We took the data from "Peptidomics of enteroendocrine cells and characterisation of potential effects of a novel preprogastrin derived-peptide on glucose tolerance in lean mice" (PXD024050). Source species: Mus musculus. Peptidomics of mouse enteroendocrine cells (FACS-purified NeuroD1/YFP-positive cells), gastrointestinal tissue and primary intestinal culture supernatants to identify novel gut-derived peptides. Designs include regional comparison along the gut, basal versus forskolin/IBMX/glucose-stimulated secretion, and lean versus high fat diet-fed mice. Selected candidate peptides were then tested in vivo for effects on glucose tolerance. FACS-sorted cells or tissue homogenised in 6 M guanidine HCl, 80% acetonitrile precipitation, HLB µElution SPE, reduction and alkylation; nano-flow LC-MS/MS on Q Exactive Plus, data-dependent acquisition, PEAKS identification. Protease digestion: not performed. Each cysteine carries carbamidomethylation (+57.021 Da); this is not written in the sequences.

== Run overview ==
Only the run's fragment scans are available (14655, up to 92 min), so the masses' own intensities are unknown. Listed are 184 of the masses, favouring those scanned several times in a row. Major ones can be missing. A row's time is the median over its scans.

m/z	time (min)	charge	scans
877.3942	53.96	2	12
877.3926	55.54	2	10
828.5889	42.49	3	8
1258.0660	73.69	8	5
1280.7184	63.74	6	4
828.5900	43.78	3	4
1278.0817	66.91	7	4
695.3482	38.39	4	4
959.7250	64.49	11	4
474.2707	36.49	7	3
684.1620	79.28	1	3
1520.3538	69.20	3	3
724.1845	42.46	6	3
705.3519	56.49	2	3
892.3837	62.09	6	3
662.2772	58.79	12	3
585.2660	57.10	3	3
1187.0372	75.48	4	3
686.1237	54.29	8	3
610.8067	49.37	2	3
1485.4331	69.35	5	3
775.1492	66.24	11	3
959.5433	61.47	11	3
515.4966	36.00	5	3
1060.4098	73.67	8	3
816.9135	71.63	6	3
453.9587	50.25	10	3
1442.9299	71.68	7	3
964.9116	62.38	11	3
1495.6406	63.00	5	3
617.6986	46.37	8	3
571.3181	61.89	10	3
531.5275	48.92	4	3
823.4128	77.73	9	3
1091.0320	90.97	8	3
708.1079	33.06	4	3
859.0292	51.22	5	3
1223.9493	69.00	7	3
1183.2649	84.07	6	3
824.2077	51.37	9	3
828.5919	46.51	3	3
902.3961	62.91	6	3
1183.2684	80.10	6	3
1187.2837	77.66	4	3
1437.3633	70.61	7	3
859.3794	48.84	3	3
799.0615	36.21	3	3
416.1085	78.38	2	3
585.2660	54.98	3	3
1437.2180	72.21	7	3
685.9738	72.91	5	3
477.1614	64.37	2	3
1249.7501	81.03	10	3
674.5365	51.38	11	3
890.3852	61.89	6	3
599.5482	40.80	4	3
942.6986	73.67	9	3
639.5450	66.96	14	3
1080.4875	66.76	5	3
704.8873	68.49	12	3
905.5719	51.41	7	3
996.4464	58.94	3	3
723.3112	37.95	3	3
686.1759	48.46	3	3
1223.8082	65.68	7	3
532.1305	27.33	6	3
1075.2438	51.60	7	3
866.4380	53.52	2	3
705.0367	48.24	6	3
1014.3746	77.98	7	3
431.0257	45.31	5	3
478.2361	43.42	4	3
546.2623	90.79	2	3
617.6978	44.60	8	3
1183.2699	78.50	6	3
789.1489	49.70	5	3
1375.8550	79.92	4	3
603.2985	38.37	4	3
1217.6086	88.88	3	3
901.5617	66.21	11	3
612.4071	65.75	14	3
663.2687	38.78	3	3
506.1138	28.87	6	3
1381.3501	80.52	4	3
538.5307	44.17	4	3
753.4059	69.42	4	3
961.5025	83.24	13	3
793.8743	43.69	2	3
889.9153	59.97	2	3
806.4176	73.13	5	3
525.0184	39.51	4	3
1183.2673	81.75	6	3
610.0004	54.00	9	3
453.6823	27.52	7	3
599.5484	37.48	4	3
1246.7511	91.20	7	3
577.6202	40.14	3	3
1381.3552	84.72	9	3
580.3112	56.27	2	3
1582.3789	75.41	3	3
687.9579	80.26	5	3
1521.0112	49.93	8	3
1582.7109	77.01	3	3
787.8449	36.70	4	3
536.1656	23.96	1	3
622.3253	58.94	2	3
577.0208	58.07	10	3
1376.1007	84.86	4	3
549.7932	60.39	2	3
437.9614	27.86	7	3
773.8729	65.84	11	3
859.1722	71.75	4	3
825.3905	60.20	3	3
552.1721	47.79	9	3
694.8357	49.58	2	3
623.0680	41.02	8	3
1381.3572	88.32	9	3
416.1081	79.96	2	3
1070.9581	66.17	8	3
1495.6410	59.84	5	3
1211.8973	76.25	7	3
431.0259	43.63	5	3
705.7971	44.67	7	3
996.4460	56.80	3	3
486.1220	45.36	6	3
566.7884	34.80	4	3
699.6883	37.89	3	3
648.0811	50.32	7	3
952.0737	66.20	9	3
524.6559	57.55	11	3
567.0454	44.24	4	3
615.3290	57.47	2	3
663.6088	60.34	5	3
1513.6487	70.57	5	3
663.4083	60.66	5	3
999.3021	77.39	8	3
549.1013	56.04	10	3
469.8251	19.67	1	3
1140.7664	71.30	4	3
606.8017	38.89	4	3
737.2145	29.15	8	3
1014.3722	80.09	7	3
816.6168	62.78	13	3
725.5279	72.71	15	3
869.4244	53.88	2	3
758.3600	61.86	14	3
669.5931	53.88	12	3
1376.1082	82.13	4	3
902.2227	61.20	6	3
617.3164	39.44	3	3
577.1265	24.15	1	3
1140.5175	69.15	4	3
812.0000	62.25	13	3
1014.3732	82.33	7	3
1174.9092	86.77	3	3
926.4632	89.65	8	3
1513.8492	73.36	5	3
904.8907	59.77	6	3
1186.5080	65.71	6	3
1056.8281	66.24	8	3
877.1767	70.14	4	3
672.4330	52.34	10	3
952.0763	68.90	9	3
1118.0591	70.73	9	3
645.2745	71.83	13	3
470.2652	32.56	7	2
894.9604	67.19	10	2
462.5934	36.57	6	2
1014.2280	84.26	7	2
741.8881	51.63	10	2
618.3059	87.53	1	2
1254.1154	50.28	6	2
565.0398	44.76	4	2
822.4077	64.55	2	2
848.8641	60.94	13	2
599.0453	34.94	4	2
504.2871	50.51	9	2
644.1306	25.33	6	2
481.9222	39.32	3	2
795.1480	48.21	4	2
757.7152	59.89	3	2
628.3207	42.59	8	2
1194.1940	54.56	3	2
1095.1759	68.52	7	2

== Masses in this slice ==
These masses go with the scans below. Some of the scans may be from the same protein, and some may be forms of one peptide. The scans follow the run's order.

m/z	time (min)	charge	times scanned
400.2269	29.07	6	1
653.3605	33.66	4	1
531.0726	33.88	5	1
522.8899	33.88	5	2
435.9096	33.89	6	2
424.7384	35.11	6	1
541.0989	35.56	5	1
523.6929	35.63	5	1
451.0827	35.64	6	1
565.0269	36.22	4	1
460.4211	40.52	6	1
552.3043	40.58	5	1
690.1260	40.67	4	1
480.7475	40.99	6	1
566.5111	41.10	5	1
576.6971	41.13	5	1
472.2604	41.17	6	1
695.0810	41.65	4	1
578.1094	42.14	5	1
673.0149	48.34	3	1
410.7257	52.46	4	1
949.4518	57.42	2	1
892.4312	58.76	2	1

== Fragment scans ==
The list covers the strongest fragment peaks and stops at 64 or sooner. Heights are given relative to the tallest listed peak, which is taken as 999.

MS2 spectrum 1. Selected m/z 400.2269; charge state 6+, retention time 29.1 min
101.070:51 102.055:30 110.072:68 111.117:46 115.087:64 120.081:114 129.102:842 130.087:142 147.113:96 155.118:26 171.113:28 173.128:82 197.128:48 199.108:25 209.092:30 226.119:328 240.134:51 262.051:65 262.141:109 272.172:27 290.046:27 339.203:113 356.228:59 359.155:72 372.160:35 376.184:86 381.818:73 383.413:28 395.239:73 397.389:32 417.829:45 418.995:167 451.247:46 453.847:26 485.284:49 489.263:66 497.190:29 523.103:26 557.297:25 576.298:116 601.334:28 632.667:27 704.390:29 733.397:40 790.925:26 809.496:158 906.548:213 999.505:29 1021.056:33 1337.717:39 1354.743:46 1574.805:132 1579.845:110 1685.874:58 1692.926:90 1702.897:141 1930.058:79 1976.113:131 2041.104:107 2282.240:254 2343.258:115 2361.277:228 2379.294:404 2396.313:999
Peak identities:
m/z 101.070: Q immonium
m/z 102.055: E immonium
m/z 129.102: y1-H2O
m/z 130.087: y1-NH3
m/z 147.113: y1
m/z 209.092: b2-NH3
m/z 226.119: b2
m/z 262.141: y2
m/z 339.203: b3
m/z 356.228: int. QKV
m/z 359.155: y3-NH3
m/z 376.184: y3
m/z 397.389: prec-NH3^6
m/z 489.263: y4
m/z 576.298: y5
m/z 601.334: y15+++
m/z 704.390: y6
m/z 1021.056: y17-NH3++
m/z 1574.805: y13
m/z 1579.845: b13
m/z 1685.874: y14-NH3
m/z 1692.926: b14
m/z 1702.897: y14
m/z 1930.058: y16
m/z 2041.104: y17-NH3
m/z 2282.240: y19-NH3
m/z 2396.313: prec
Shortlist:
1. PQIQKVKSQEREQIKSLNDK [near certain, 99%]
Protein: Keratin, type II cytoskeletal 1 (Krt1, P04104) (or a close relative)

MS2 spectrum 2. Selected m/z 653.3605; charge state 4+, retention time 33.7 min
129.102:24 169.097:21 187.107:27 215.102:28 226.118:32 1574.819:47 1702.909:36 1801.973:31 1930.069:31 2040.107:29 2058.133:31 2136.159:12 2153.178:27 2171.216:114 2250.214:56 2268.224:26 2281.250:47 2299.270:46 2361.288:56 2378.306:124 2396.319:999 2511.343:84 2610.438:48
Against scan 1, this peptide measures about 214.10 Da heavier. The peaks in common include scan 1's y13, y14 and y16.
Peak identities:
m/z 129.102: y1-H2O
m/z 187.107: a2
m/z 215.102: b2
m/z 226.118: int. PQ
m/z 1574.819: y13
m/z 1702.909: y14
m/z 1801.973: y15
m/z 1930.069: y16
m/z 2040.107: y17-H2O
m/z 2058.133: y17
m/z 2171.216: y18
m/z 2281.250: y19-H2O
m/z 2299.270: y19
m/z 2378.306: y20-H2O
m/z 2396.319: y20
m/z 2511.343: y21
Shortlist:
1. VDPQIQKVKSQEREQIKSLNDK [very likely, 90%]
Protein: Keratin, type II cytoskeletal 1 (Krt1, P04104) (or a close relative)

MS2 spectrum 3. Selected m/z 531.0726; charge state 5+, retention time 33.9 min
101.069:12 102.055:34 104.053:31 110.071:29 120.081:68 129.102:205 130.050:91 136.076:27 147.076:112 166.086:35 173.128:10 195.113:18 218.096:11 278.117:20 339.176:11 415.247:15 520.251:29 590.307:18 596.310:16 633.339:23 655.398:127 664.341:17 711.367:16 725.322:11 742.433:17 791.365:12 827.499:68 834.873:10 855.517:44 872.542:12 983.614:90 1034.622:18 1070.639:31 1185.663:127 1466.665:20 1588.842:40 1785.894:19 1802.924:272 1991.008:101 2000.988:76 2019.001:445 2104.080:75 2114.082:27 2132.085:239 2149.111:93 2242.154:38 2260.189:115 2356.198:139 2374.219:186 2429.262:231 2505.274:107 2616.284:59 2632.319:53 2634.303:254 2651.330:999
Peak identities:
m/z 102.055: E immonium
m/z 104.053: M immonium
m/z 130.050: y1-NH3
m/z 147.076: y1
m/z 278.117: y2
m/z 520.251: y4
m/z 633.339: y5
m/z 655.398: b5
m/z 711.367: b18+++
m/z 725.322: y12-NH3++
m/z 742.433: b6
m/z 791.365: y13++
m/z 834.873: y14++
m/z 855.517: b7
m/z 983.614: b8
m/z 1070.639: b9
m/z 1185.663: b10
m/z 1466.665: y12
m/z 1785.894: b15-NH3
m/z 1802.924: b15
m/z 1991.008: a17
m/z 2000.988: b17-H2O
m/z 2019.001: b17
m/z 2104.080: a18
m/z 2114.082: b18-H2O
m/z 2132.085: b18
m/z 2242.154: b19-H2O
m/z 2260.189: b19
m/z 2356.198: b20-H2O
m/z 2374.219: b20
m/z 2505.274: b21
m/z 2651.330: prec
Shortlist:
1. RRKVDSLKSDQSRMDSELKNMQ [near certain, 99%]
Protein: Keratin, type II cytoskeletal 1 (Krt1, P04104) (or a close relative)

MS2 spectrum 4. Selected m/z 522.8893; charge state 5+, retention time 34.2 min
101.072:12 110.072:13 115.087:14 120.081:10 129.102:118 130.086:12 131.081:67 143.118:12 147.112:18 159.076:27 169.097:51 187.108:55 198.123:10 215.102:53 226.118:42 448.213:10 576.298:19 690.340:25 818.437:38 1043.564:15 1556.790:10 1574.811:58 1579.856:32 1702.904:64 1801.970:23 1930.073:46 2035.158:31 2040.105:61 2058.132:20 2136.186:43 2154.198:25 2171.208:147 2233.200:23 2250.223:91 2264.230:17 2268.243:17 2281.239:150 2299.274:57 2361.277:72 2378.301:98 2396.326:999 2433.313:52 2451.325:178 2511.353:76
The same neutral mass as scan 2, at another charge. The peaks in common include that scan's y14, y15, y16, y17, y18, y19, y20 and y21.
Peak identities:
m/z 101.072: Q immonium
m/z 129.102: y1-H2O
m/z 130.086: y1-NH3
m/z 147.112: y1
m/z 187.108: a2
m/z 198.123: int. PQ-CO
m/z 215.102: b2
m/z 226.118: int. PQ
m/z 576.298: y5
m/z 1556.790: y13-H2O
m/z 1574.811: y13
m/z 1702.904: y14
m/z 1801.970: y15
m/z 1930.073: y16
m/z 2040.105: y17-H2O
m/z 2058.132: y17
m/z 2154.198: y18-NH3
m/z 2171.208: y18
m/z 2281.239: y19-H2O
m/z 2299.274: y19
m/z 2378.301: y20-H2O
m/z 2396.326: y20
m/z 2511.353: y21
Shortlist:
1. VDPQIQKVKSQEREQIKSLNDK [near certain, 99%]
Protein: Keratin, type II cytoskeletal 1 (Krt1, P04104) (or a close relative)

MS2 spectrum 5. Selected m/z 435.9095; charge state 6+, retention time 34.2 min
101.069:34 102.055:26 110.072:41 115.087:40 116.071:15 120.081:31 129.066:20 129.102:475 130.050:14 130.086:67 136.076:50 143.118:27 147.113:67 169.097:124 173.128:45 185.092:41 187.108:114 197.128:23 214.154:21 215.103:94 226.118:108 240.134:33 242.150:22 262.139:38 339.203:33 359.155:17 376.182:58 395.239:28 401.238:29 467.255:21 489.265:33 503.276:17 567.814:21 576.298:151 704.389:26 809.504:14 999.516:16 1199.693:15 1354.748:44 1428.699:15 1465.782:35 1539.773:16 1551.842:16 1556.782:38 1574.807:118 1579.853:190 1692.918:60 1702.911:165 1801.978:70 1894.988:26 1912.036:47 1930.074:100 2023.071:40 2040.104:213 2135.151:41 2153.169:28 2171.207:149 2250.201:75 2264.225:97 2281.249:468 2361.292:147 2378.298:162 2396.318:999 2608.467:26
Same neutral mass as scan 2, in a different charge state. The peaks in common include scan 2's b2, y13, y14, y15, y16, y18 and y20.
Peak identities:
m/z 102.055: E immonium
m/z 129.102: y1-H2O
m/z 130.086: y1-NH3
m/z 147.113: y1
m/z 187.108: a2
m/z 214.154: int. QI-CO
m/z 215.103: b2
m/z 226.118: int. PQ
m/z 242.150: int. QI
m/z 262.139: y2
m/z 339.203: int. PQI
m/z 359.155: y3-NH3
m/z 376.182: y3
m/z 489.265: y4
m/z 576.298: y5
m/z 704.389: y6
m/z 1574.807: y13
m/z 1702.911: y14
m/z 1801.978: y15
m/z 1930.074: y16
m/z 2040.104: y17-H2O
m/z 2171.207: y18
m/z 2281.249: y19-H2O
m/z 2378.298: y20-H2O
m/z 2396.318: y20
Shortlist:
1. VDPQIQKVKSQEREQIKSLNDK [near certain, 99%]
Protein: Keratin, type II cytoskeletal 1 (Krt1, P04104) (or a close relative)

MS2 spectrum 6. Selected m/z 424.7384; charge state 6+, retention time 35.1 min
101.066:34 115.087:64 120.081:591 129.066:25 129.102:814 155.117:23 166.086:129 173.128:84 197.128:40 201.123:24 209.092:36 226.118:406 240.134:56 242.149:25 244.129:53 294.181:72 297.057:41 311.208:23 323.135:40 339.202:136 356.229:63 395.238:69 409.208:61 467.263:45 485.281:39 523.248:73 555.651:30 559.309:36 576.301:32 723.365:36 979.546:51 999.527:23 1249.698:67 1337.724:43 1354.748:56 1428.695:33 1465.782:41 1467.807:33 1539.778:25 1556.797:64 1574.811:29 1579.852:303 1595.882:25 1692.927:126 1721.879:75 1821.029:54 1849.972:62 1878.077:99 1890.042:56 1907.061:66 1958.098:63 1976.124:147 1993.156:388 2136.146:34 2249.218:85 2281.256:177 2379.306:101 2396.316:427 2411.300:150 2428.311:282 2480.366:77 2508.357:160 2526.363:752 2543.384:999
Compared with scan 1, the neutral mass is about 147.07 Da heavier. Recurring here: that scan's b2, b3, b13 and b14. Moved by the same mass: that scan's y1 to 294.181 (y2 here), y2 to 409.208 (y3 here), y3 to 523.248 (y4 here), y5 to 723.365 (y6 here), y13 to 1721.879 (y14 here).
Peak identities:
m/z 120.081: F immonium
m/z 166.086: y1
m/z 209.092: b2-NH3
m/z 226.118: b2
m/z 294.181: y2
m/z 311.208: a3
m/z 339.202: b3
m/z 356.229: int. QKV
m/z 409.208: y3
m/z 467.263: b4
m/z 523.248: y4
m/z 723.365: y6
m/z 1579.852: b13
m/z 1692.927: b14
m/z 1721.879: y14
m/z 1821.029: b15
m/z 1849.972: y15
m/z 1890.042: b16-H2O
m/z 2428.311: y20-H2O
m/z 2543.384: prec
Shortlist:
1. PQIQKVKSQEREQIKSLNDKF [near certain, 99%]
Protein: Keratin, type II cytoskeletal 1 (Krt1, P04104) (or a close relative)

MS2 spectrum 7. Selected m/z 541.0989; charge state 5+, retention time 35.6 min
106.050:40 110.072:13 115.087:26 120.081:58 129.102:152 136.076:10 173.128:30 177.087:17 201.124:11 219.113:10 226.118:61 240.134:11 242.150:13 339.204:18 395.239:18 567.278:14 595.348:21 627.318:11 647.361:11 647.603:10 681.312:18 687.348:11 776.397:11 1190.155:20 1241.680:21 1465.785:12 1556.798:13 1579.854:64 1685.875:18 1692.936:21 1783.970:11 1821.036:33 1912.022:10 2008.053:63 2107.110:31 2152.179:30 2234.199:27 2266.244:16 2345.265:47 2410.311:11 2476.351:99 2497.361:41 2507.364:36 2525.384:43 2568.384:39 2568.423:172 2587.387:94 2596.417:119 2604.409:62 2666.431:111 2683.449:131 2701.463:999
Against scan 6, the neutral mass is about 158.07 Da heavier. Recurring here: scan 6's b2, b3, b13, b14 and b15. Shifted by that mass: that scan's y3 to 567.278 (y5 here), y15 to 2008.053 (y17 here).
Peak identities:
m/z 106.050: y1
m/z 120.081: F immonium
m/z 177.087: y2
m/z 226.118: b2
m/z 339.204: b3
m/z 567.278: y5
m/z 627.318: y16+++
m/z 776.397: y7-H2O
m/z 1579.854: b13
m/z 1692.936: b14
m/z 1821.036: b15
m/z 2008.053: y17
m/z 2107.110: y18
m/z 2345.265: y20-H2O
m/z 2476.351: y21
m/z 2507.364: b21-H2O
m/z 2525.384: b21
m/z 2568.423: a22
m/z 2587.387: y22-NH3
m/z 2596.417: b22
m/z 2604.409: y22
m/z 2701.463: prec
Shortlist:
1. PQIQKVKSQEREQIKSLNDKFAS [near certain, 99%]
Protein: Keratin, type II cytoskeletal 1 (Krt1, P04104) (or a close relative)

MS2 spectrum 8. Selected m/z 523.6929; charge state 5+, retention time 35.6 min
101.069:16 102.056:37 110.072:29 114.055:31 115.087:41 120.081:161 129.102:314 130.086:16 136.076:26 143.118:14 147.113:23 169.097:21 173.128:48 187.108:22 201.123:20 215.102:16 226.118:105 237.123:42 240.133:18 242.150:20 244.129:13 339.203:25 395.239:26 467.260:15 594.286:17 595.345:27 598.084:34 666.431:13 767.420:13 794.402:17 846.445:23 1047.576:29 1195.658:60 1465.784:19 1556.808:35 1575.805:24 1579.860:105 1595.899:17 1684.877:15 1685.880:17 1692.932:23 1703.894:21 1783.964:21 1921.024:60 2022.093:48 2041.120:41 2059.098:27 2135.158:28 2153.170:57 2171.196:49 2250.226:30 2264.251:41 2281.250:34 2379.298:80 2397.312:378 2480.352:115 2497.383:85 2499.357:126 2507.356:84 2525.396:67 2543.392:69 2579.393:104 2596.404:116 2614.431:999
Relative to scan 6, the neutral mass is about 71.04 Da heavier. The peaks in common include scan 6's b2, b3, b4, b13 and b14. Shifted by that mass: scan 6's y1 to 237.123 (y2 here), y4 to 594.286 (y5 here), y6 to 794.402 (y7 here), y15 to 1921.024 (y16 here).
Peak identities:
m/z 102.056: E immonium
m/z 120.081: F immonium
m/z 226.118: b2
m/z 237.123: y2
m/z 339.203: b3
m/z 467.260: b4
m/z 594.286: y5
m/z 595.345: b5
m/z 794.402: y7
m/z 1579.860: b13
m/z 1692.932: b14
m/z 1921.024: y16
m/z 2135.158: b18
m/z 2250.226: b19
m/z 2497.383: a21
m/z 2499.357: y21-H2O
m/z 2507.356: b21-H2O
m/z 2525.396: b21
m/z 2614.431: prec
Shortlist:
1. PQIQKVKSQEREQIKSLNDKFA [near certain, 99%]
Protein: Keratin, type II cytoskeletal 1 (Krt1, P04104) (or a close relative)

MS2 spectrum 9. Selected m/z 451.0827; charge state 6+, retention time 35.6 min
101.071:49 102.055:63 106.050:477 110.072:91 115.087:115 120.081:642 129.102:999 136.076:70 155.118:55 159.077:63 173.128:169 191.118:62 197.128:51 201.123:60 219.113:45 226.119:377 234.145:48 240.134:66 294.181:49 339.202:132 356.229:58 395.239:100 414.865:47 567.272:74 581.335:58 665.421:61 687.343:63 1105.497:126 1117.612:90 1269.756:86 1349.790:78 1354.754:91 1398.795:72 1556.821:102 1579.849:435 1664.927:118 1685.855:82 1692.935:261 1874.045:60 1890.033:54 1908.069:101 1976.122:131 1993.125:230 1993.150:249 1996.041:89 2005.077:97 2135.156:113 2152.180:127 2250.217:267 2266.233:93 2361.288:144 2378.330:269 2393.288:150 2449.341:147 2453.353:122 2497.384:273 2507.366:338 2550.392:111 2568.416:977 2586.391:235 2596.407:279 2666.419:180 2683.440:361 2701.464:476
The same neutral mass as scan 7, at another charge and at about the same time. The peaks in common include that scan's b2, b3, b13, b14, b22, y1 and y5.
Peak identities:
m/z 101.071: Q immonium
m/z 102.055: E immonium
m/z 106.050: y1
m/z 120.081: F immonium
m/z 159.077: y2-H2O
m/z 226.119: b2
m/z 339.202: b3
m/z 356.229: int. QKV
m/z 567.272: y5
m/z 1579.849: b13
m/z 1692.935: b14
m/z 1890.033: b16-H2O
m/z 1908.069: b16
m/z 2135.156: b18
m/z 2250.217: b19
m/z 2361.288: b20-NH3
m/z 2378.330: b20
m/z 2507.366: b21-H2O
m/z 2568.416: a22
m/z 2586.391: y22-H2O
m/z 2596.407: b22
m/z 2701.464: prec
Shortlist:
1. PQIQKVKSQEREQIKSLNDKFAS [very likely, 90%]
Protein: Keratin, type II cytoskeletal 1 (Krt1, P04104) (or a close relative)

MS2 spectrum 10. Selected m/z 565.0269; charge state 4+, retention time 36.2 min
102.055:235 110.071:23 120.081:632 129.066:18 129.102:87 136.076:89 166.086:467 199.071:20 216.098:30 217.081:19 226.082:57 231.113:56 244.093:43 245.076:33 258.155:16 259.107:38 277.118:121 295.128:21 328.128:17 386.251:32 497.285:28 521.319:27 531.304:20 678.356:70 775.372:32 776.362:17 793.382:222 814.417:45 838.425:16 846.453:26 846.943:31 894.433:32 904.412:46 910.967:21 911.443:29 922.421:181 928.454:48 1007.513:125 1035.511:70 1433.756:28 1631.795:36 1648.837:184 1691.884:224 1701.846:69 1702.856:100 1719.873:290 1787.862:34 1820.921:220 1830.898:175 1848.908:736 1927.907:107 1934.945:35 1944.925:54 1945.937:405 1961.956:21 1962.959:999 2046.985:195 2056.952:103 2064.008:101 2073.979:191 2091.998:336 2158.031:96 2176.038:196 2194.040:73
Peak identities:
m/z 102.055: E immonium
m/z 120.081: F immonium
m/z 136.076: Y immonium
m/z 166.086: y1
m/z 216.098: int. TN
m/z 217.081: int. ED-CO
m/z 226.082: int. EN-H2O
m/z 244.093: int. EN
m/z 245.076: int. ED
m/z 258.155: b2
m/z 277.118: y2-H2O
m/z 295.128: y2
m/z 386.251: b3
m/z 531.304: b4-H2O
m/z 678.356: b5
m/z 775.372: b6-H2O
m/z 776.362: b6-NH3
m/z 793.382: b6
m/z 894.433: a7
m/z 904.412: b7-H2O
m/z 922.421: b7
m/z 1007.513: a8
m/z 1035.511: b8
m/z 1433.756: b11
m/z 1648.837: b13
m/z 1691.884: a14
m/z 1702.856: b14-NH3
m/z 1719.873: b14
m/z 1820.921: a15
m/z 1830.898: b15-H2O
m/z 1848.908: b15
m/z 1945.937: b16-NH3
m/z 1962.959: b16
m/z 2064.008: a17
m/z 2073.979: b17-H2O
m/z 2091.998: b17
Shortlist:
1. RTKYEDEINKRTNAENEF [near certain, 99%]
Protein: Keratin, type II cytoskeletal 1 (Krt1, P04104) (or a close relative)

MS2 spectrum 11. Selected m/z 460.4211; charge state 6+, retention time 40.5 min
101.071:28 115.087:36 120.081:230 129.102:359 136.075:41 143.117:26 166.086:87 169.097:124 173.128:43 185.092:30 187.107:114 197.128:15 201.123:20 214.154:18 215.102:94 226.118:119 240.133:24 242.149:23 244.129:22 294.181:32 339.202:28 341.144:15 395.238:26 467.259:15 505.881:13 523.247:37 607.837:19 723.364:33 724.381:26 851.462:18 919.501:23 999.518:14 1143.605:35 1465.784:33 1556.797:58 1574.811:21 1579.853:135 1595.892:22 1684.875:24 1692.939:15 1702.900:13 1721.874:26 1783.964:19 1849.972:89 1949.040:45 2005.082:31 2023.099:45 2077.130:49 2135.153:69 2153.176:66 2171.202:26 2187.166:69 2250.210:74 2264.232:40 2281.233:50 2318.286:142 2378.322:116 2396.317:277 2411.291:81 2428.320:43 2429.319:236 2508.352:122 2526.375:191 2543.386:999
Compared with scan 5, this peptide measures about 147.07 Da heavier. The peaks in common include scan 5's b2. Shifted by that mass: that scan's y1 to 294.181 (y2 here), y3 to 523.247 (y4 here), y5 to 723.364 (y6 here), y6 to 851.462 (y7 here), y13 to 1721.874 (y14 here).
Peak identities:
m/z 101.071: Q immonium
m/z 120.081: F immonium
m/z 166.086: y1
m/z 173.128: int. SL-CO
m/z 187.107: a2
m/z 201.123: int. SL
m/z 214.154: int. QI-CO
m/z 215.102: b2
m/z 226.118: int. PQ
m/z 242.149: int. QI
m/z 244.129: int. DK
m/z 294.181: y2
m/z 339.202: int. PQI
m/z 341.144: int. DPQ
m/z 467.259: int. PQIQ
m/z 523.247: y4
m/z 723.364: y6
m/z 851.462: y7
m/z 1721.874: y14
m/z 1849.972: y15
m/z 1949.040: y16
m/z 2077.130: y17
m/z 2187.166: y18-H2O
m/z 2318.286: y19
m/z 2428.320: y20-H2O
m/z 2429.319: y20-NH3
m/z 2526.375: y21-NH3
m/z 2543.386: y21
Shortlist:
1. VDPQIQKVKSQEREQIKSLNDKF [near certain, 99%]
Protein: Keratin, type II cytoskeletal 1 (Krt1, P04104) (or a close relative)

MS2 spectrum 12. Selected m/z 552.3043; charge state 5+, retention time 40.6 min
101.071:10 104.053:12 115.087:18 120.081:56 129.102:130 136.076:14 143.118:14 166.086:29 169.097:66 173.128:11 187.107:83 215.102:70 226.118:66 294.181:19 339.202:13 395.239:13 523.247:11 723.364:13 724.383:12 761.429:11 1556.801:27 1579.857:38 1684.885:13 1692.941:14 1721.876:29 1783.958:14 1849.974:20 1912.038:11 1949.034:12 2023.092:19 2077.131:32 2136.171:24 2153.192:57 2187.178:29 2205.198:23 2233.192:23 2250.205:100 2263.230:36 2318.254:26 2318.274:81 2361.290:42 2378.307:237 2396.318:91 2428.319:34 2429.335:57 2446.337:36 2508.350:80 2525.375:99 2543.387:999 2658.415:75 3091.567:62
Same neutral mass as scan 11, at another charge and at about the same time. Recurring here: scan 11's y4, y6, y14, y15, y16, y17, y19 and y21.
Peak identities:
m/z 101.071: Q immonium
m/z 120.081: F immonium
m/z 166.086: y1
m/z 187.107: a2
m/z 215.102: b2
m/z 226.118: int. PQ
m/z 294.181: y2
m/z 339.202: int. PQI
m/z 523.247: y4
m/z 723.364: y6
m/z 1721.876: y14
m/z 1849.974: y15
m/z 1949.034: y16
m/z 2077.131: y17
m/z 2187.178: y18-H2O
m/z 2205.198: y18
m/z 2318.274: y19
m/z 2428.319: y20-H2O
m/z 2429.335: y20-H2O isotope
m/z 2446.337: y20
m/z 2525.375: y21-H2O
m/z 2543.387: y21
m/z 2658.415: y22
Shortlist:
1. VDPQIQKVKSQEREQIKSLNDKF [near certain, 99%]
Protein: Keratin, type II cytoskeletal 1 (Krt1, P04104) (or a close relative)

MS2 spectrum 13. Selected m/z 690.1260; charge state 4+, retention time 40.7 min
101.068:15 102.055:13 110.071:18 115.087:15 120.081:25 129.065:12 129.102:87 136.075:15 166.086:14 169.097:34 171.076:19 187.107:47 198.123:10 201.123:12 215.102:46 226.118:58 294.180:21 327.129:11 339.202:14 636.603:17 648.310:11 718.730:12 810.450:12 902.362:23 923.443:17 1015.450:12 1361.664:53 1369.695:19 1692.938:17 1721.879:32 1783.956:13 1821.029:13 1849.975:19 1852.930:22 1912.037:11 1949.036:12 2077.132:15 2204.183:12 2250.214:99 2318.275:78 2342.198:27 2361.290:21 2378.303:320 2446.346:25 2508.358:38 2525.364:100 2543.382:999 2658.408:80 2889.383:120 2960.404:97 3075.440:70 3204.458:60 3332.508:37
Same neutral mass as scan 11, in a different charge state and at about the same time. Shared peaks include that scan's y1, y2, y14, y15, y16, y17, y19 and y21.
Peak identities:
m/z 102.055: E immonium
m/z 120.081: F immonium
m/z 166.086: y1
m/z 187.107: a2
m/z 198.123: int. PQ-CO
m/z 201.123: int. SL
m/z 215.102: b2
m/z 226.118: int. PQ
m/z 294.180: y2
m/z 339.202: int. PQI
m/z 636.603: y21++++
m/z 1721.879: y14
m/z 1849.975: y15
m/z 1949.036: y16
m/z 2077.132: y17
m/z 2318.275: y19
m/z 2446.346: y20
m/z 2525.364: y21-H2O
m/z 2543.382: y21
m/z 2658.408: y22
Shortlist:
1. VDPQIQKVKSQEREQIKSLNDKF [very likely, 90%]
Protein: Keratin, type II cytoskeletal 1 (Krt1, P04104) (or a close relative)

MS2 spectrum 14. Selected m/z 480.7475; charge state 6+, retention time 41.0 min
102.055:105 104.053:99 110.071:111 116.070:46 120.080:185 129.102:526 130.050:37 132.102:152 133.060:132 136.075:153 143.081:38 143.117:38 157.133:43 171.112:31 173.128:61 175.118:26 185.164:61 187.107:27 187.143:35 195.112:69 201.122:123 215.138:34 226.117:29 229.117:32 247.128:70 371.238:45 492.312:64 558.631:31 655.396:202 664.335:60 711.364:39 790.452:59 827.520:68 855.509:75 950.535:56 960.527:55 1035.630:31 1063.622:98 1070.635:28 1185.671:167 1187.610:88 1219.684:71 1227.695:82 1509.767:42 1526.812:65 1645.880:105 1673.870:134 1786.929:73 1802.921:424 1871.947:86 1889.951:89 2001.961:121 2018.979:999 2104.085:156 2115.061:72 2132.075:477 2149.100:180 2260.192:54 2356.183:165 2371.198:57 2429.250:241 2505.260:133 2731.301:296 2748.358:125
Relative to scan 3, this peptide measures about 228.11 Da heavier. The peaks in common include scan 3's b9, b10, b15, b17, b18, b18+++, b19 and b21.
Peak identities:
m/z 102.055: E immonium
m/z 104.053: M immonium
m/z 132.102: y1
m/z 173.128: int. SL-CO
m/z 201.122: int. SL
m/z 229.117: y2-H2O
m/z 247.128: y2
m/z 492.312: b8++
m/z 655.396: b5
m/z 711.364: b18+++
m/z 827.520: a7
m/z 855.509: b7
m/z 1070.635: b9
m/z 1185.671: b10
m/z 1187.610: b20++
m/z 1802.921: b15
m/z 1871.947: b16-H2O
m/z 1889.951: b16
m/z 2001.961: b17-NH3
m/z 2018.979: b17
m/z 2104.085: a18
m/z 2115.061: b18-NH3
m/z 2132.075: b18
m/z 2260.192: b19
m/z 2356.183: b20-H2O
m/z 2505.260: b21
m/z 2731.301: b23-NH3
m/z 2748.358: b23
Shortlist:
1. RRKVDSLKSDQSRMDSELKNMQDL [near certain, 99%]
Protein: Keratin, type II cytoskeletal 1 (Krt1, P04104) (or a close relative)

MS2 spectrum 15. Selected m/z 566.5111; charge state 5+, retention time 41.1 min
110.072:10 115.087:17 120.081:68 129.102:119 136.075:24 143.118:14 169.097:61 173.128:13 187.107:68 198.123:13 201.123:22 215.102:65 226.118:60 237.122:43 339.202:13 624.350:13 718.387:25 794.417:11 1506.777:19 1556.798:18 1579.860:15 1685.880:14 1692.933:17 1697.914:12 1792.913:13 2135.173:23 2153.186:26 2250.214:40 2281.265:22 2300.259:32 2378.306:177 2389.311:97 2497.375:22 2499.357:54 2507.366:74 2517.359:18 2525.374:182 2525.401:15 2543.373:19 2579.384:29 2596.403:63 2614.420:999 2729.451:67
Compared with scan 12, this peptide measures about 71.03 Da heavier. Recurring here: that scan's b2. Shifted by that mass: that scan's y1 to 237.122 (y2 here), y14 to 1792.913 (y15 here), y19 to 2389.311 (y20 here), y20 to 2517.359 (y21 here), y21 to 2614.420 (y22 here).
Peak identities:
m/z 120.081: F immonium
m/z 173.128: int. SL-CO
m/z 187.107: a2
m/z 198.123: int. PQ-CO
m/z 201.123: int. SL
m/z 215.102: b2
m/z 226.118: int. PQ
m/z 237.122: y2
m/z 339.202: int. PQI
m/z 1792.913: y15
m/z 2389.311: y20
m/z 2499.357: y21-H2O
m/z 2517.359: y21
m/z 2596.403: y22-H2O
m/z 2614.420: y22
m/z 2729.451: y23
Shortlist:
1. VDPQIQKVKSQEREQIKSLNDKFA [very likely, 90%]
Protein: Keratin, type II cytoskeletal 1 (Krt1, P04104) (or a close relative)

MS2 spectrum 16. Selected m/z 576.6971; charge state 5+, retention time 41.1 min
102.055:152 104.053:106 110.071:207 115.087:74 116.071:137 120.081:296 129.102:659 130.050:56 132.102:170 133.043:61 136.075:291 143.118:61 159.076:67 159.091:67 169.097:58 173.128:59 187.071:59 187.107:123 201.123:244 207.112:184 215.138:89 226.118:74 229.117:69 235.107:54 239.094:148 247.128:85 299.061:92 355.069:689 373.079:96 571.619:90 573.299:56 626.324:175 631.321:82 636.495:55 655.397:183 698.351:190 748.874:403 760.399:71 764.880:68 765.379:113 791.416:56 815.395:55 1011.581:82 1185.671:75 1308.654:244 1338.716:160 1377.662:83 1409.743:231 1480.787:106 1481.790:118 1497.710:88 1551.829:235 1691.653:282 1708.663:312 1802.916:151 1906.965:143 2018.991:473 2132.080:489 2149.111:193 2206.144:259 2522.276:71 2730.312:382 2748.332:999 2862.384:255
Same neutral mass as scan 14, in a different charge state and at about the same time. Shared peaks include that scan's b5, b10, b15, b17, b18, b23, y1 and y2.
Peak identities:
m/z 102.055: E immonium
m/z 104.053: M immonium
m/z 132.102: y1
m/z 229.117: y2-H2O
m/z 247.128: y2
m/z 655.397: b5
m/z 1185.671: b10
m/z 1308.654: b22-NH3++
m/z 1802.916: b15
m/z 2018.991: b17
m/z 2132.080: b18
m/z 2730.312: b23-H2O
m/z 2748.332: b23
Shortlist:
1. RRKVDSLKSDQSRMDSELKNMQDL [very likely, 90%]
Protein: Keratin, type II cytoskeletal 1 (Krt1, P04104) (or a close relative)

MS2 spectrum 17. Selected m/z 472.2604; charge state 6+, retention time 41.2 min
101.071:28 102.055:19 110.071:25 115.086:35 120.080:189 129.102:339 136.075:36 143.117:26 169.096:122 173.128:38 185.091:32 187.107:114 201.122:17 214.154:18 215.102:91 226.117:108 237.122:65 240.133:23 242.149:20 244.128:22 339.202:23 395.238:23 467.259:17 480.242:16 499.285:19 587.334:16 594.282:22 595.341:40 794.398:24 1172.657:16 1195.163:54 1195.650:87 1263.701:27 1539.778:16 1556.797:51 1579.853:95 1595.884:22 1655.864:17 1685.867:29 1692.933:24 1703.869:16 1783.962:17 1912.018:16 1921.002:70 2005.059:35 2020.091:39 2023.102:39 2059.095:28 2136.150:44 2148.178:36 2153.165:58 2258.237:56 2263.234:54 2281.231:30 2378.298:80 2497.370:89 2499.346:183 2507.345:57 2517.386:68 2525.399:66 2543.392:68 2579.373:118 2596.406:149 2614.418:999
The same neutral mass as scan 15, at another charge and at about the same time. Recurring here: scan 15's b2, y2, y21 and y22.
Peak identities:
m/z 101.071: Q immonium
m/z 102.055: E immonium
m/z 120.080: F immonium
m/z 173.128: int. SL-CO
m/z 187.107: a2
m/z 201.122: int. SL
m/z 214.154: int. QI-CO
m/z 215.102: b2
m/z 226.117: int. PQ
m/z 237.122: y2
m/z 242.149: int. QI
m/z 244.128: int. DK
m/z 339.202: int. PQI
m/z 467.259: int. PQIQ
m/z 480.242: y4
m/z 499.285: int. EQIK
m/z 594.282: y5
m/z 794.398: y7
m/z 1195.163: y20++
m/z 1921.002: y16
m/z 2020.091: y17
m/z 2148.178: y18
m/z 2258.237: y19-H2O
m/z 2499.346: y21-H2O
m/z 2517.386: y21
m/z 2596.406: y22-H2O
m/z 2614.418: y22
Shortlist:
1. VDPQIQKVKSQEREQIKSLNDKFA [very likely, 90%]
Protein: Keratin, type II cytoskeletal 1 (Krt1, P04104) (or a close relative)

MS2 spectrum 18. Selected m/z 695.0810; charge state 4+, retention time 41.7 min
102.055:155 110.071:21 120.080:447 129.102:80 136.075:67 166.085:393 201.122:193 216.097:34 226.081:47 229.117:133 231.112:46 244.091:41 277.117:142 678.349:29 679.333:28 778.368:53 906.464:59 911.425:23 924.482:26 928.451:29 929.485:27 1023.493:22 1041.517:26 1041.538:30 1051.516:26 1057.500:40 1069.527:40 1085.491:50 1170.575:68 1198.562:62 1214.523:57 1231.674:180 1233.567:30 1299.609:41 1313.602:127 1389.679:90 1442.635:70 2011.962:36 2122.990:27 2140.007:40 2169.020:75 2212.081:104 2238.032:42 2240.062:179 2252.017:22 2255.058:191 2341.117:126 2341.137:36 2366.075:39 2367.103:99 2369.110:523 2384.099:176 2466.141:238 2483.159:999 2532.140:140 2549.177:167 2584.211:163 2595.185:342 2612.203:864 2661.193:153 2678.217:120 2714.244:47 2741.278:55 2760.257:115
Relative to scan 10, the neutral mass is about 520.22 Da heavier. Recurring here: scan 10's y1. Moved by the same mass: scan 10's b2 to 778.368 (b6 here), b3 to 906.464 (b7 here), b5 to 1198.562 (b9 here), b6 to 1313.602 (b10 here), b7 to 1442.635 (b11 here).
Peak identities:
m/z 102.055: E immonium
m/z 120.080: F immonium
m/z 136.075: Y immonium
m/z 166.085: y1
m/z 201.122: a2
m/z 216.097: int. TN
m/z 226.081: int. EN-H2O
m/z 229.117: b2
m/z 244.091: int. EN
m/z 277.117: y2-H2O
m/z 778.368: b6
m/z 906.464: b7
m/z 1051.516: b8-H2O
m/z 1069.527: b8
m/z 1170.575: a9
m/z 1198.562: b9
m/z 1233.567: b20-NH3++
m/z 1313.602: b10
m/z 1442.635: b11
m/z 2169.020: b17
m/z 2212.081: a18
m/z 2240.062: b18
m/z 2341.137: a19
m/z 2369.110: b19
m/z 2466.141: b20-NH3
m/z 2483.159: b20
m/z 2532.140: y20-NH3
m/z 2549.177: y20
m/z 2584.211: a21
m/z 2595.185: b21-NH3
m/z 2612.203: b21
m/z 2661.193: y21-NH3
m/z 2678.217: y21
Shortlist:
1. VEEYRTKYEDEINKRTNAENEF [near certain, 99%]
Protein: Keratin, type II cytoskeletal 1 (Krt1, P04104) (or a close relative)

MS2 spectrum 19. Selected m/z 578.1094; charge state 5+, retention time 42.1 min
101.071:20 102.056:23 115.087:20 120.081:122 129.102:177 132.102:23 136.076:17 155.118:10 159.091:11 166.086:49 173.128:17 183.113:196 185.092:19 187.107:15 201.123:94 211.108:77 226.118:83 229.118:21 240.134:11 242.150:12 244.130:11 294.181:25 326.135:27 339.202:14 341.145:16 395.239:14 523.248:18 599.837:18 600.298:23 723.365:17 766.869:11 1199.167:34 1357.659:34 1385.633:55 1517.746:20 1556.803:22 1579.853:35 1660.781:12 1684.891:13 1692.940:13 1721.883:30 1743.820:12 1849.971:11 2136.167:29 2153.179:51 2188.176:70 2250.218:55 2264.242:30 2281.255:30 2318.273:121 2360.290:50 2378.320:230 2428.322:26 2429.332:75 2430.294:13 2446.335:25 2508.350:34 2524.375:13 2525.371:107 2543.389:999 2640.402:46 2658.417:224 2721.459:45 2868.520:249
Against scan 12, this peptide measures about 129.03 Da heavier. Shared peaks include scan 12's y4, y6, y14, y15, y19, y20, y21 and y22.
Peak identities:
m/z 101.071: Q immonium
m/z 102.056: a1
m/z 120.081: F immonium
m/z 166.086: y1
m/z 201.123: a2
m/z 211.108: b2-H2O
m/z 226.118: int. PQ
m/z 229.118: b2
m/z 242.150: int. QI
m/z 244.130: int. DK
m/z 294.181: y2
m/z 326.135: b3-H2O
m/z 339.202: int. PQI
m/z 341.145: int. DPQ
m/z 523.248: y4
m/z 723.365: y6
m/z 1721.883: y14
m/z 1849.971: y15
m/z 2188.176: y18-NH3
m/z 2318.273: y19
m/z 2428.322: y20-H2O
m/z 2446.335: y20
m/z 2525.371: y21-H2O
m/z 2543.389: y21
m/z 2640.402: y22-H2O
m/z 2658.417: y22
m/z 2721.459: b23
Shortlist:
1. EVDPQIQKVKSQEREQIKSLNDKF [very likely, 90%]
Protein: Keratin, type II cytoskeletal 1 (Krt1, P04104) (or a close relative)

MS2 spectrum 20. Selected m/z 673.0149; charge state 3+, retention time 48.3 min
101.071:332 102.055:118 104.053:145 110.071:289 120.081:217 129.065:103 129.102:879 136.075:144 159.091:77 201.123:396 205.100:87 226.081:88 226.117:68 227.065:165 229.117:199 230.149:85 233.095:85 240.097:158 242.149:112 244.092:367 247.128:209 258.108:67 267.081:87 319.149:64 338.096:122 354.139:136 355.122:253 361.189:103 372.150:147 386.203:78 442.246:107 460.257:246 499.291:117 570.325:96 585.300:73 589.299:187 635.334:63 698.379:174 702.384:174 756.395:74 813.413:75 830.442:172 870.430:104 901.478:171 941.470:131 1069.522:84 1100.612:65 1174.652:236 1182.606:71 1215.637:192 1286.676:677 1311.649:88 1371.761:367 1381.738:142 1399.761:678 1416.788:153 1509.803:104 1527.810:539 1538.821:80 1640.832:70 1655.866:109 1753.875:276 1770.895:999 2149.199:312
Peak identities:
m/z 101.071: Q immonium
m/z 102.055: E immonium
m/z 104.053: M immonium
m/z 205.100: a2
m/z 229.117: y2-H2O
m/z 230.149: int. TK
m/z 233.095: b2
m/z 242.149: int. LQ
m/z 244.092: int. QD
m/z 247.128: y2
m/z 258.108: int. ADA
m/z 361.189: b3
m/z 372.150: int. QQD
m/z 386.203: int. AKAD
m/z 442.246: b4-H2O
m/z 460.257: b4
m/z 589.299: b5
m/z 702.384: b6
m/z 813.413: b7-NH3
m/z 830.442: b7
m/z 901.478: b8
m/z 1100.612: b10
m/z 1215.637: b11
m/z 1286.676: b12
m/z 1371.761: a13
m/z 1381.738: b13-H2O
m/z 1399.761: b13
m/z 1509.803: b14-H2O
m/z 1527.810: b14
m/z 1655.866: b15
m/z 1753.875: b16-NH3
m/z 1770.895: b16
Shortlist:
1. MTKVELQAKADALQQDID [near certain, 99%]
Protein: Keratin, type II cytoskeletal 1 (Krt1, P04104) (or a close relative)

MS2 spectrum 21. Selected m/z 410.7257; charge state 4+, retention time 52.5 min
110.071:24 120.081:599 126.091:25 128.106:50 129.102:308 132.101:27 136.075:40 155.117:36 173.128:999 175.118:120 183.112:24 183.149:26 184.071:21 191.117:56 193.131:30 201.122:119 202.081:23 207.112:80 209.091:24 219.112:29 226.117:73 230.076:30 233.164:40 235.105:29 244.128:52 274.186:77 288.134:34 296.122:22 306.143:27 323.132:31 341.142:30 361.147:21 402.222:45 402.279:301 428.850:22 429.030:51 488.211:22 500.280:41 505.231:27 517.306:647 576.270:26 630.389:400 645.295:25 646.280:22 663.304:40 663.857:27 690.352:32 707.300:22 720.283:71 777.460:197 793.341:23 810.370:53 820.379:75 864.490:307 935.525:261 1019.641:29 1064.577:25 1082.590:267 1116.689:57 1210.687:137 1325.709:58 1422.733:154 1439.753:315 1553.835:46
Peak identities:
m/z 120.081: F immonium
m/z 173.128: a2
m/z 175.118: y1
m/z 183.112: b2-H2O
m/z 191.117: int. FA-CO
m/z 193.131: y3-NH3++
m/z 201.122: b2
m/z 202.081: int. ND-CO
m/z 207.112: int. SF-CO
m/z 219.112: int. FA
m/z 230.076: int. ND
m/z 235.105: int. SF
m/z 244.128: int. DK
m/z 274.186: y2
m/z 288.134: int. FAS-H2O
m/z 306.143: int. FAS
m/z 402.279: y3
m/z 500.280: y4-NH3
m/z 517.306: y4
m/z 630.389: y5
m/z 777.460: y6
m/z 864.490: y7
m/z 935.525: y8
m/z 1064.577: y9-H2O
m/z 1082.590: y9
m/z 1210.687: y10
m/z 1325.709: y11
m/z 1422.733: y12-NH3
m/z 1439.753: y12
Shortlist:
1. SLNDKFASFIDKVR [near certain, 99%]
Protein: Keratin, type II cytoskeletal 1 (Krt1, P04104) (or a close relative)

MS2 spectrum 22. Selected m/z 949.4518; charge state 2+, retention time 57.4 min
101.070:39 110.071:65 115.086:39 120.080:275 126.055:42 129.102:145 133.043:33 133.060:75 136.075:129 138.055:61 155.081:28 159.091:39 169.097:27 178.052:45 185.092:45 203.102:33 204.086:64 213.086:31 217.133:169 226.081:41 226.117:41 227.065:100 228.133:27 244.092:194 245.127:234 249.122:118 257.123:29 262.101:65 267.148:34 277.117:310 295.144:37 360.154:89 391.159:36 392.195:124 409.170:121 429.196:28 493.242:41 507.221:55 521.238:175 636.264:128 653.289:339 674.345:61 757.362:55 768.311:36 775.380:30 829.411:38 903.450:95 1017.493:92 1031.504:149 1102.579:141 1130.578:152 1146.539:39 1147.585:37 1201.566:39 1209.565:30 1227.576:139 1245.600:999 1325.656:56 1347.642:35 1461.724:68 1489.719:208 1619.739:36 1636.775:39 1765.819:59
Peak identities:
m/z 101.070: Q immonium
m/z 120.080: F immonium
m/z 133.060: y1
m/z 185.092: int. DP-CO
m/z 203.102: int. TT
m/z 213.086: int. DP
m/z 217.133: int. PF-CO
m/z 228.133: int. NL
m/z 244.092: y2-H2O
m/z 245.127: int. PF
m/z 249.122: int. FE-CO
m/z 262.101: y2
m/z 267.148: int. FF-CO
m/z 277.117: int. FE
m/z 295.144: int. FF
m/z 360.154: int. DPF
m/z 391.159: y3-H2O
m/z 392.195: int. PFF
m/z 409.170: y3
m/z 507.221: int. DPFF
m/z 521.238: int. PFFE
m/z 636.264: y5-NH3
m/z 653.289: y5
m/z 674.345: b6
m/z 768.311: y6
m/z 775.380: b7
m/z 903.450: b8
m/z 1017.493: b9
m/z 1102.579: a10
m/z 1130.578: b10
m/z 1227.576: b11-H2O
m/z 1245.600: b11
m/z 1461.724: a13
m/z 1489.719: b13
m/z 1636.775: b14
m/z 1765.819: b15
Shortlist:
1. VDTTTRTQNLDPFFEN [near certain, 99%]
Protein: Keratin, type II cytoskeletal 1 (Krt1, P04104) (or a close relative)

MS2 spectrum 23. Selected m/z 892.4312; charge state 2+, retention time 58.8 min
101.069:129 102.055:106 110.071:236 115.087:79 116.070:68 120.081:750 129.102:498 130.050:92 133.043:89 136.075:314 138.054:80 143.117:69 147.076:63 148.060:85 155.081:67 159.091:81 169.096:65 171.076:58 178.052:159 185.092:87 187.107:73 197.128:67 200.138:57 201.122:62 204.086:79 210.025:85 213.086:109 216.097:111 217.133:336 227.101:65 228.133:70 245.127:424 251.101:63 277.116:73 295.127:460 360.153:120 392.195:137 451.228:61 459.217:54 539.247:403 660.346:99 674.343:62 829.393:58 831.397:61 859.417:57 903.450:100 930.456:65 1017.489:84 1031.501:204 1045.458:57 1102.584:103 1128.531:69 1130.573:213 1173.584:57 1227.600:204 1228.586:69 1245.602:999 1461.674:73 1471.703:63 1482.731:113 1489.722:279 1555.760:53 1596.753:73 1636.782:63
Relative to scan 22, this peptide measures about 114.04 Da lighter. The peaks in common include scan 22's b6, b8, b9, b10, b11, b13 and b14. Shifted by that mass: that scan's y2 to 148.060 (y1 here), y3 to 295.127 (y2 here), y5 to 539.247 (y4 here).
Peak identities:
m/z 102.055: E immonium
m/z 120.081: F immonium
m/z 130.050: y1-H2O
m/z 148.060: y1
m/z 185.092: int. DP-CO
m/z 187.107: a2
m/z 200.138: int. NL-CO
m/z 213.086: int. DP
m/z 217.133: int. PF-CO
m/z 228.133: int. NL
m/z 245.127: int. PF
m/z 277.116: y2-H2O
m/z 295.127: y2
m/z 360.153: int. DPF
m/z 392.195: int. PFF
m/z 539.247: y4
m/z 674.343: b6
m/z 903.450: b8
m/z 1017.489: b9
m/z 1102.584: a10
m/z 1130.573: b10
m/z 1227.600: b11-H2O
m/z 1245.602: b11
m/z 1471.703: b13-H2O
m/z 1489.722: b13
m/z 1636.782: b14
Shortlist:
1. VDTTTRTQNLDPFFE [near certain, 98%]
Protein: Keratin, type II cytoskeletal 1 (Krt1, P04104) (or a close relative)

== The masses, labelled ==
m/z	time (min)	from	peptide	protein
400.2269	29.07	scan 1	PQIQKVKSQEREQIKSLNDK	Krt1 (or a close relative)
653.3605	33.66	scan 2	VDPQIQKVKSQEREQIKSLNDK	Krt1 (or a close relative)
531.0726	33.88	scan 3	RRKVDSLKSDQSRMDSELKNMQ	Krt1 (or a close relative)
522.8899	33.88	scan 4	VDPQIQKVKSQEREQIKSLNDK	Krt1 (or a close relative)
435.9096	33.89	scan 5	VDPQIQKVKSQEREQIKSLNDK	Krt1 (or a close relative)
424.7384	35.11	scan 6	PQIQKVKSQEREQIKSLNDKF	Krt1 (or a close relative)
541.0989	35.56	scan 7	PQIQKVKSQEREQIKSLNDKFAS	Krt1 (or a close relative)
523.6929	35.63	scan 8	PQIQKVKSQEREQIKSLNDKFA	Krt1 (or a close relative)
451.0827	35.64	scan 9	PQIQKVKSQEREQIKSLNDKFAS	Krt1 (or a close relative)
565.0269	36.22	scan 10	RTKYEDEINKRTNAENEF	Krt1 (or a close relative)
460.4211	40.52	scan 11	VDPQIQKVKSQEREQIKSLNDKF	Krt1 (or a close relative)
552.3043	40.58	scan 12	VDPQIQKVKSQEREQIKSLNDKF	Krt1 (or a close relative)
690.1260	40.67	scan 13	VDPQIQKVKSQEREQIKSLNDKF	Krt1 (or a close relative)
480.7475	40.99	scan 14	RRKVDSLKSDQSRMDSELKNMQDL	Krt1 (or a close relative)
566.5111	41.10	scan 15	VDPQIQKVKSQEREQIKSLNDKFA	Krt1 (or a close relative)
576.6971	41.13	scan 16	RRKVDSLKSDQSRMDSELKNMQDL	Krt1 (or a close relative)
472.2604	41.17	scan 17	VDPQIQKVKSQEREQIKSLNDKFA	Krt1 (or a close relative)
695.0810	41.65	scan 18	VEEYRTKYEDEINKRTNAENEF	Krt1 (or a close relative)
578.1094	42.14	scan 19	EVDPQIQKVKSQEREQIKSLNDKF	Krt1 (or a close relative)
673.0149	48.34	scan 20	MTKVELQAKADALQQDID	Krt1 (or a close relative)
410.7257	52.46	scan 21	SLNDKFASFIDKVR	Krt1 (or a close relative)
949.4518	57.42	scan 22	VDTTTRTQNLDPFFEN	Krt1 (or a close relative)
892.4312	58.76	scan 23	VDTTTRTQNLDPFFE	Krt1 (or a close relative)

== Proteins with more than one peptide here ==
- Scans 1, 2, 3, 4, 5, 6, 7, 8, 9, 10, 11, 12, 13, 14, 15, 16, 17, 18, 19, 20, 21, 22 and 23: 16 peptides of Keratin, type II cytoskeletal 1 (Krt1, P04104). These scans cover residues 176-207, 226-241, 247-292 and 304-321 of its 637 residues.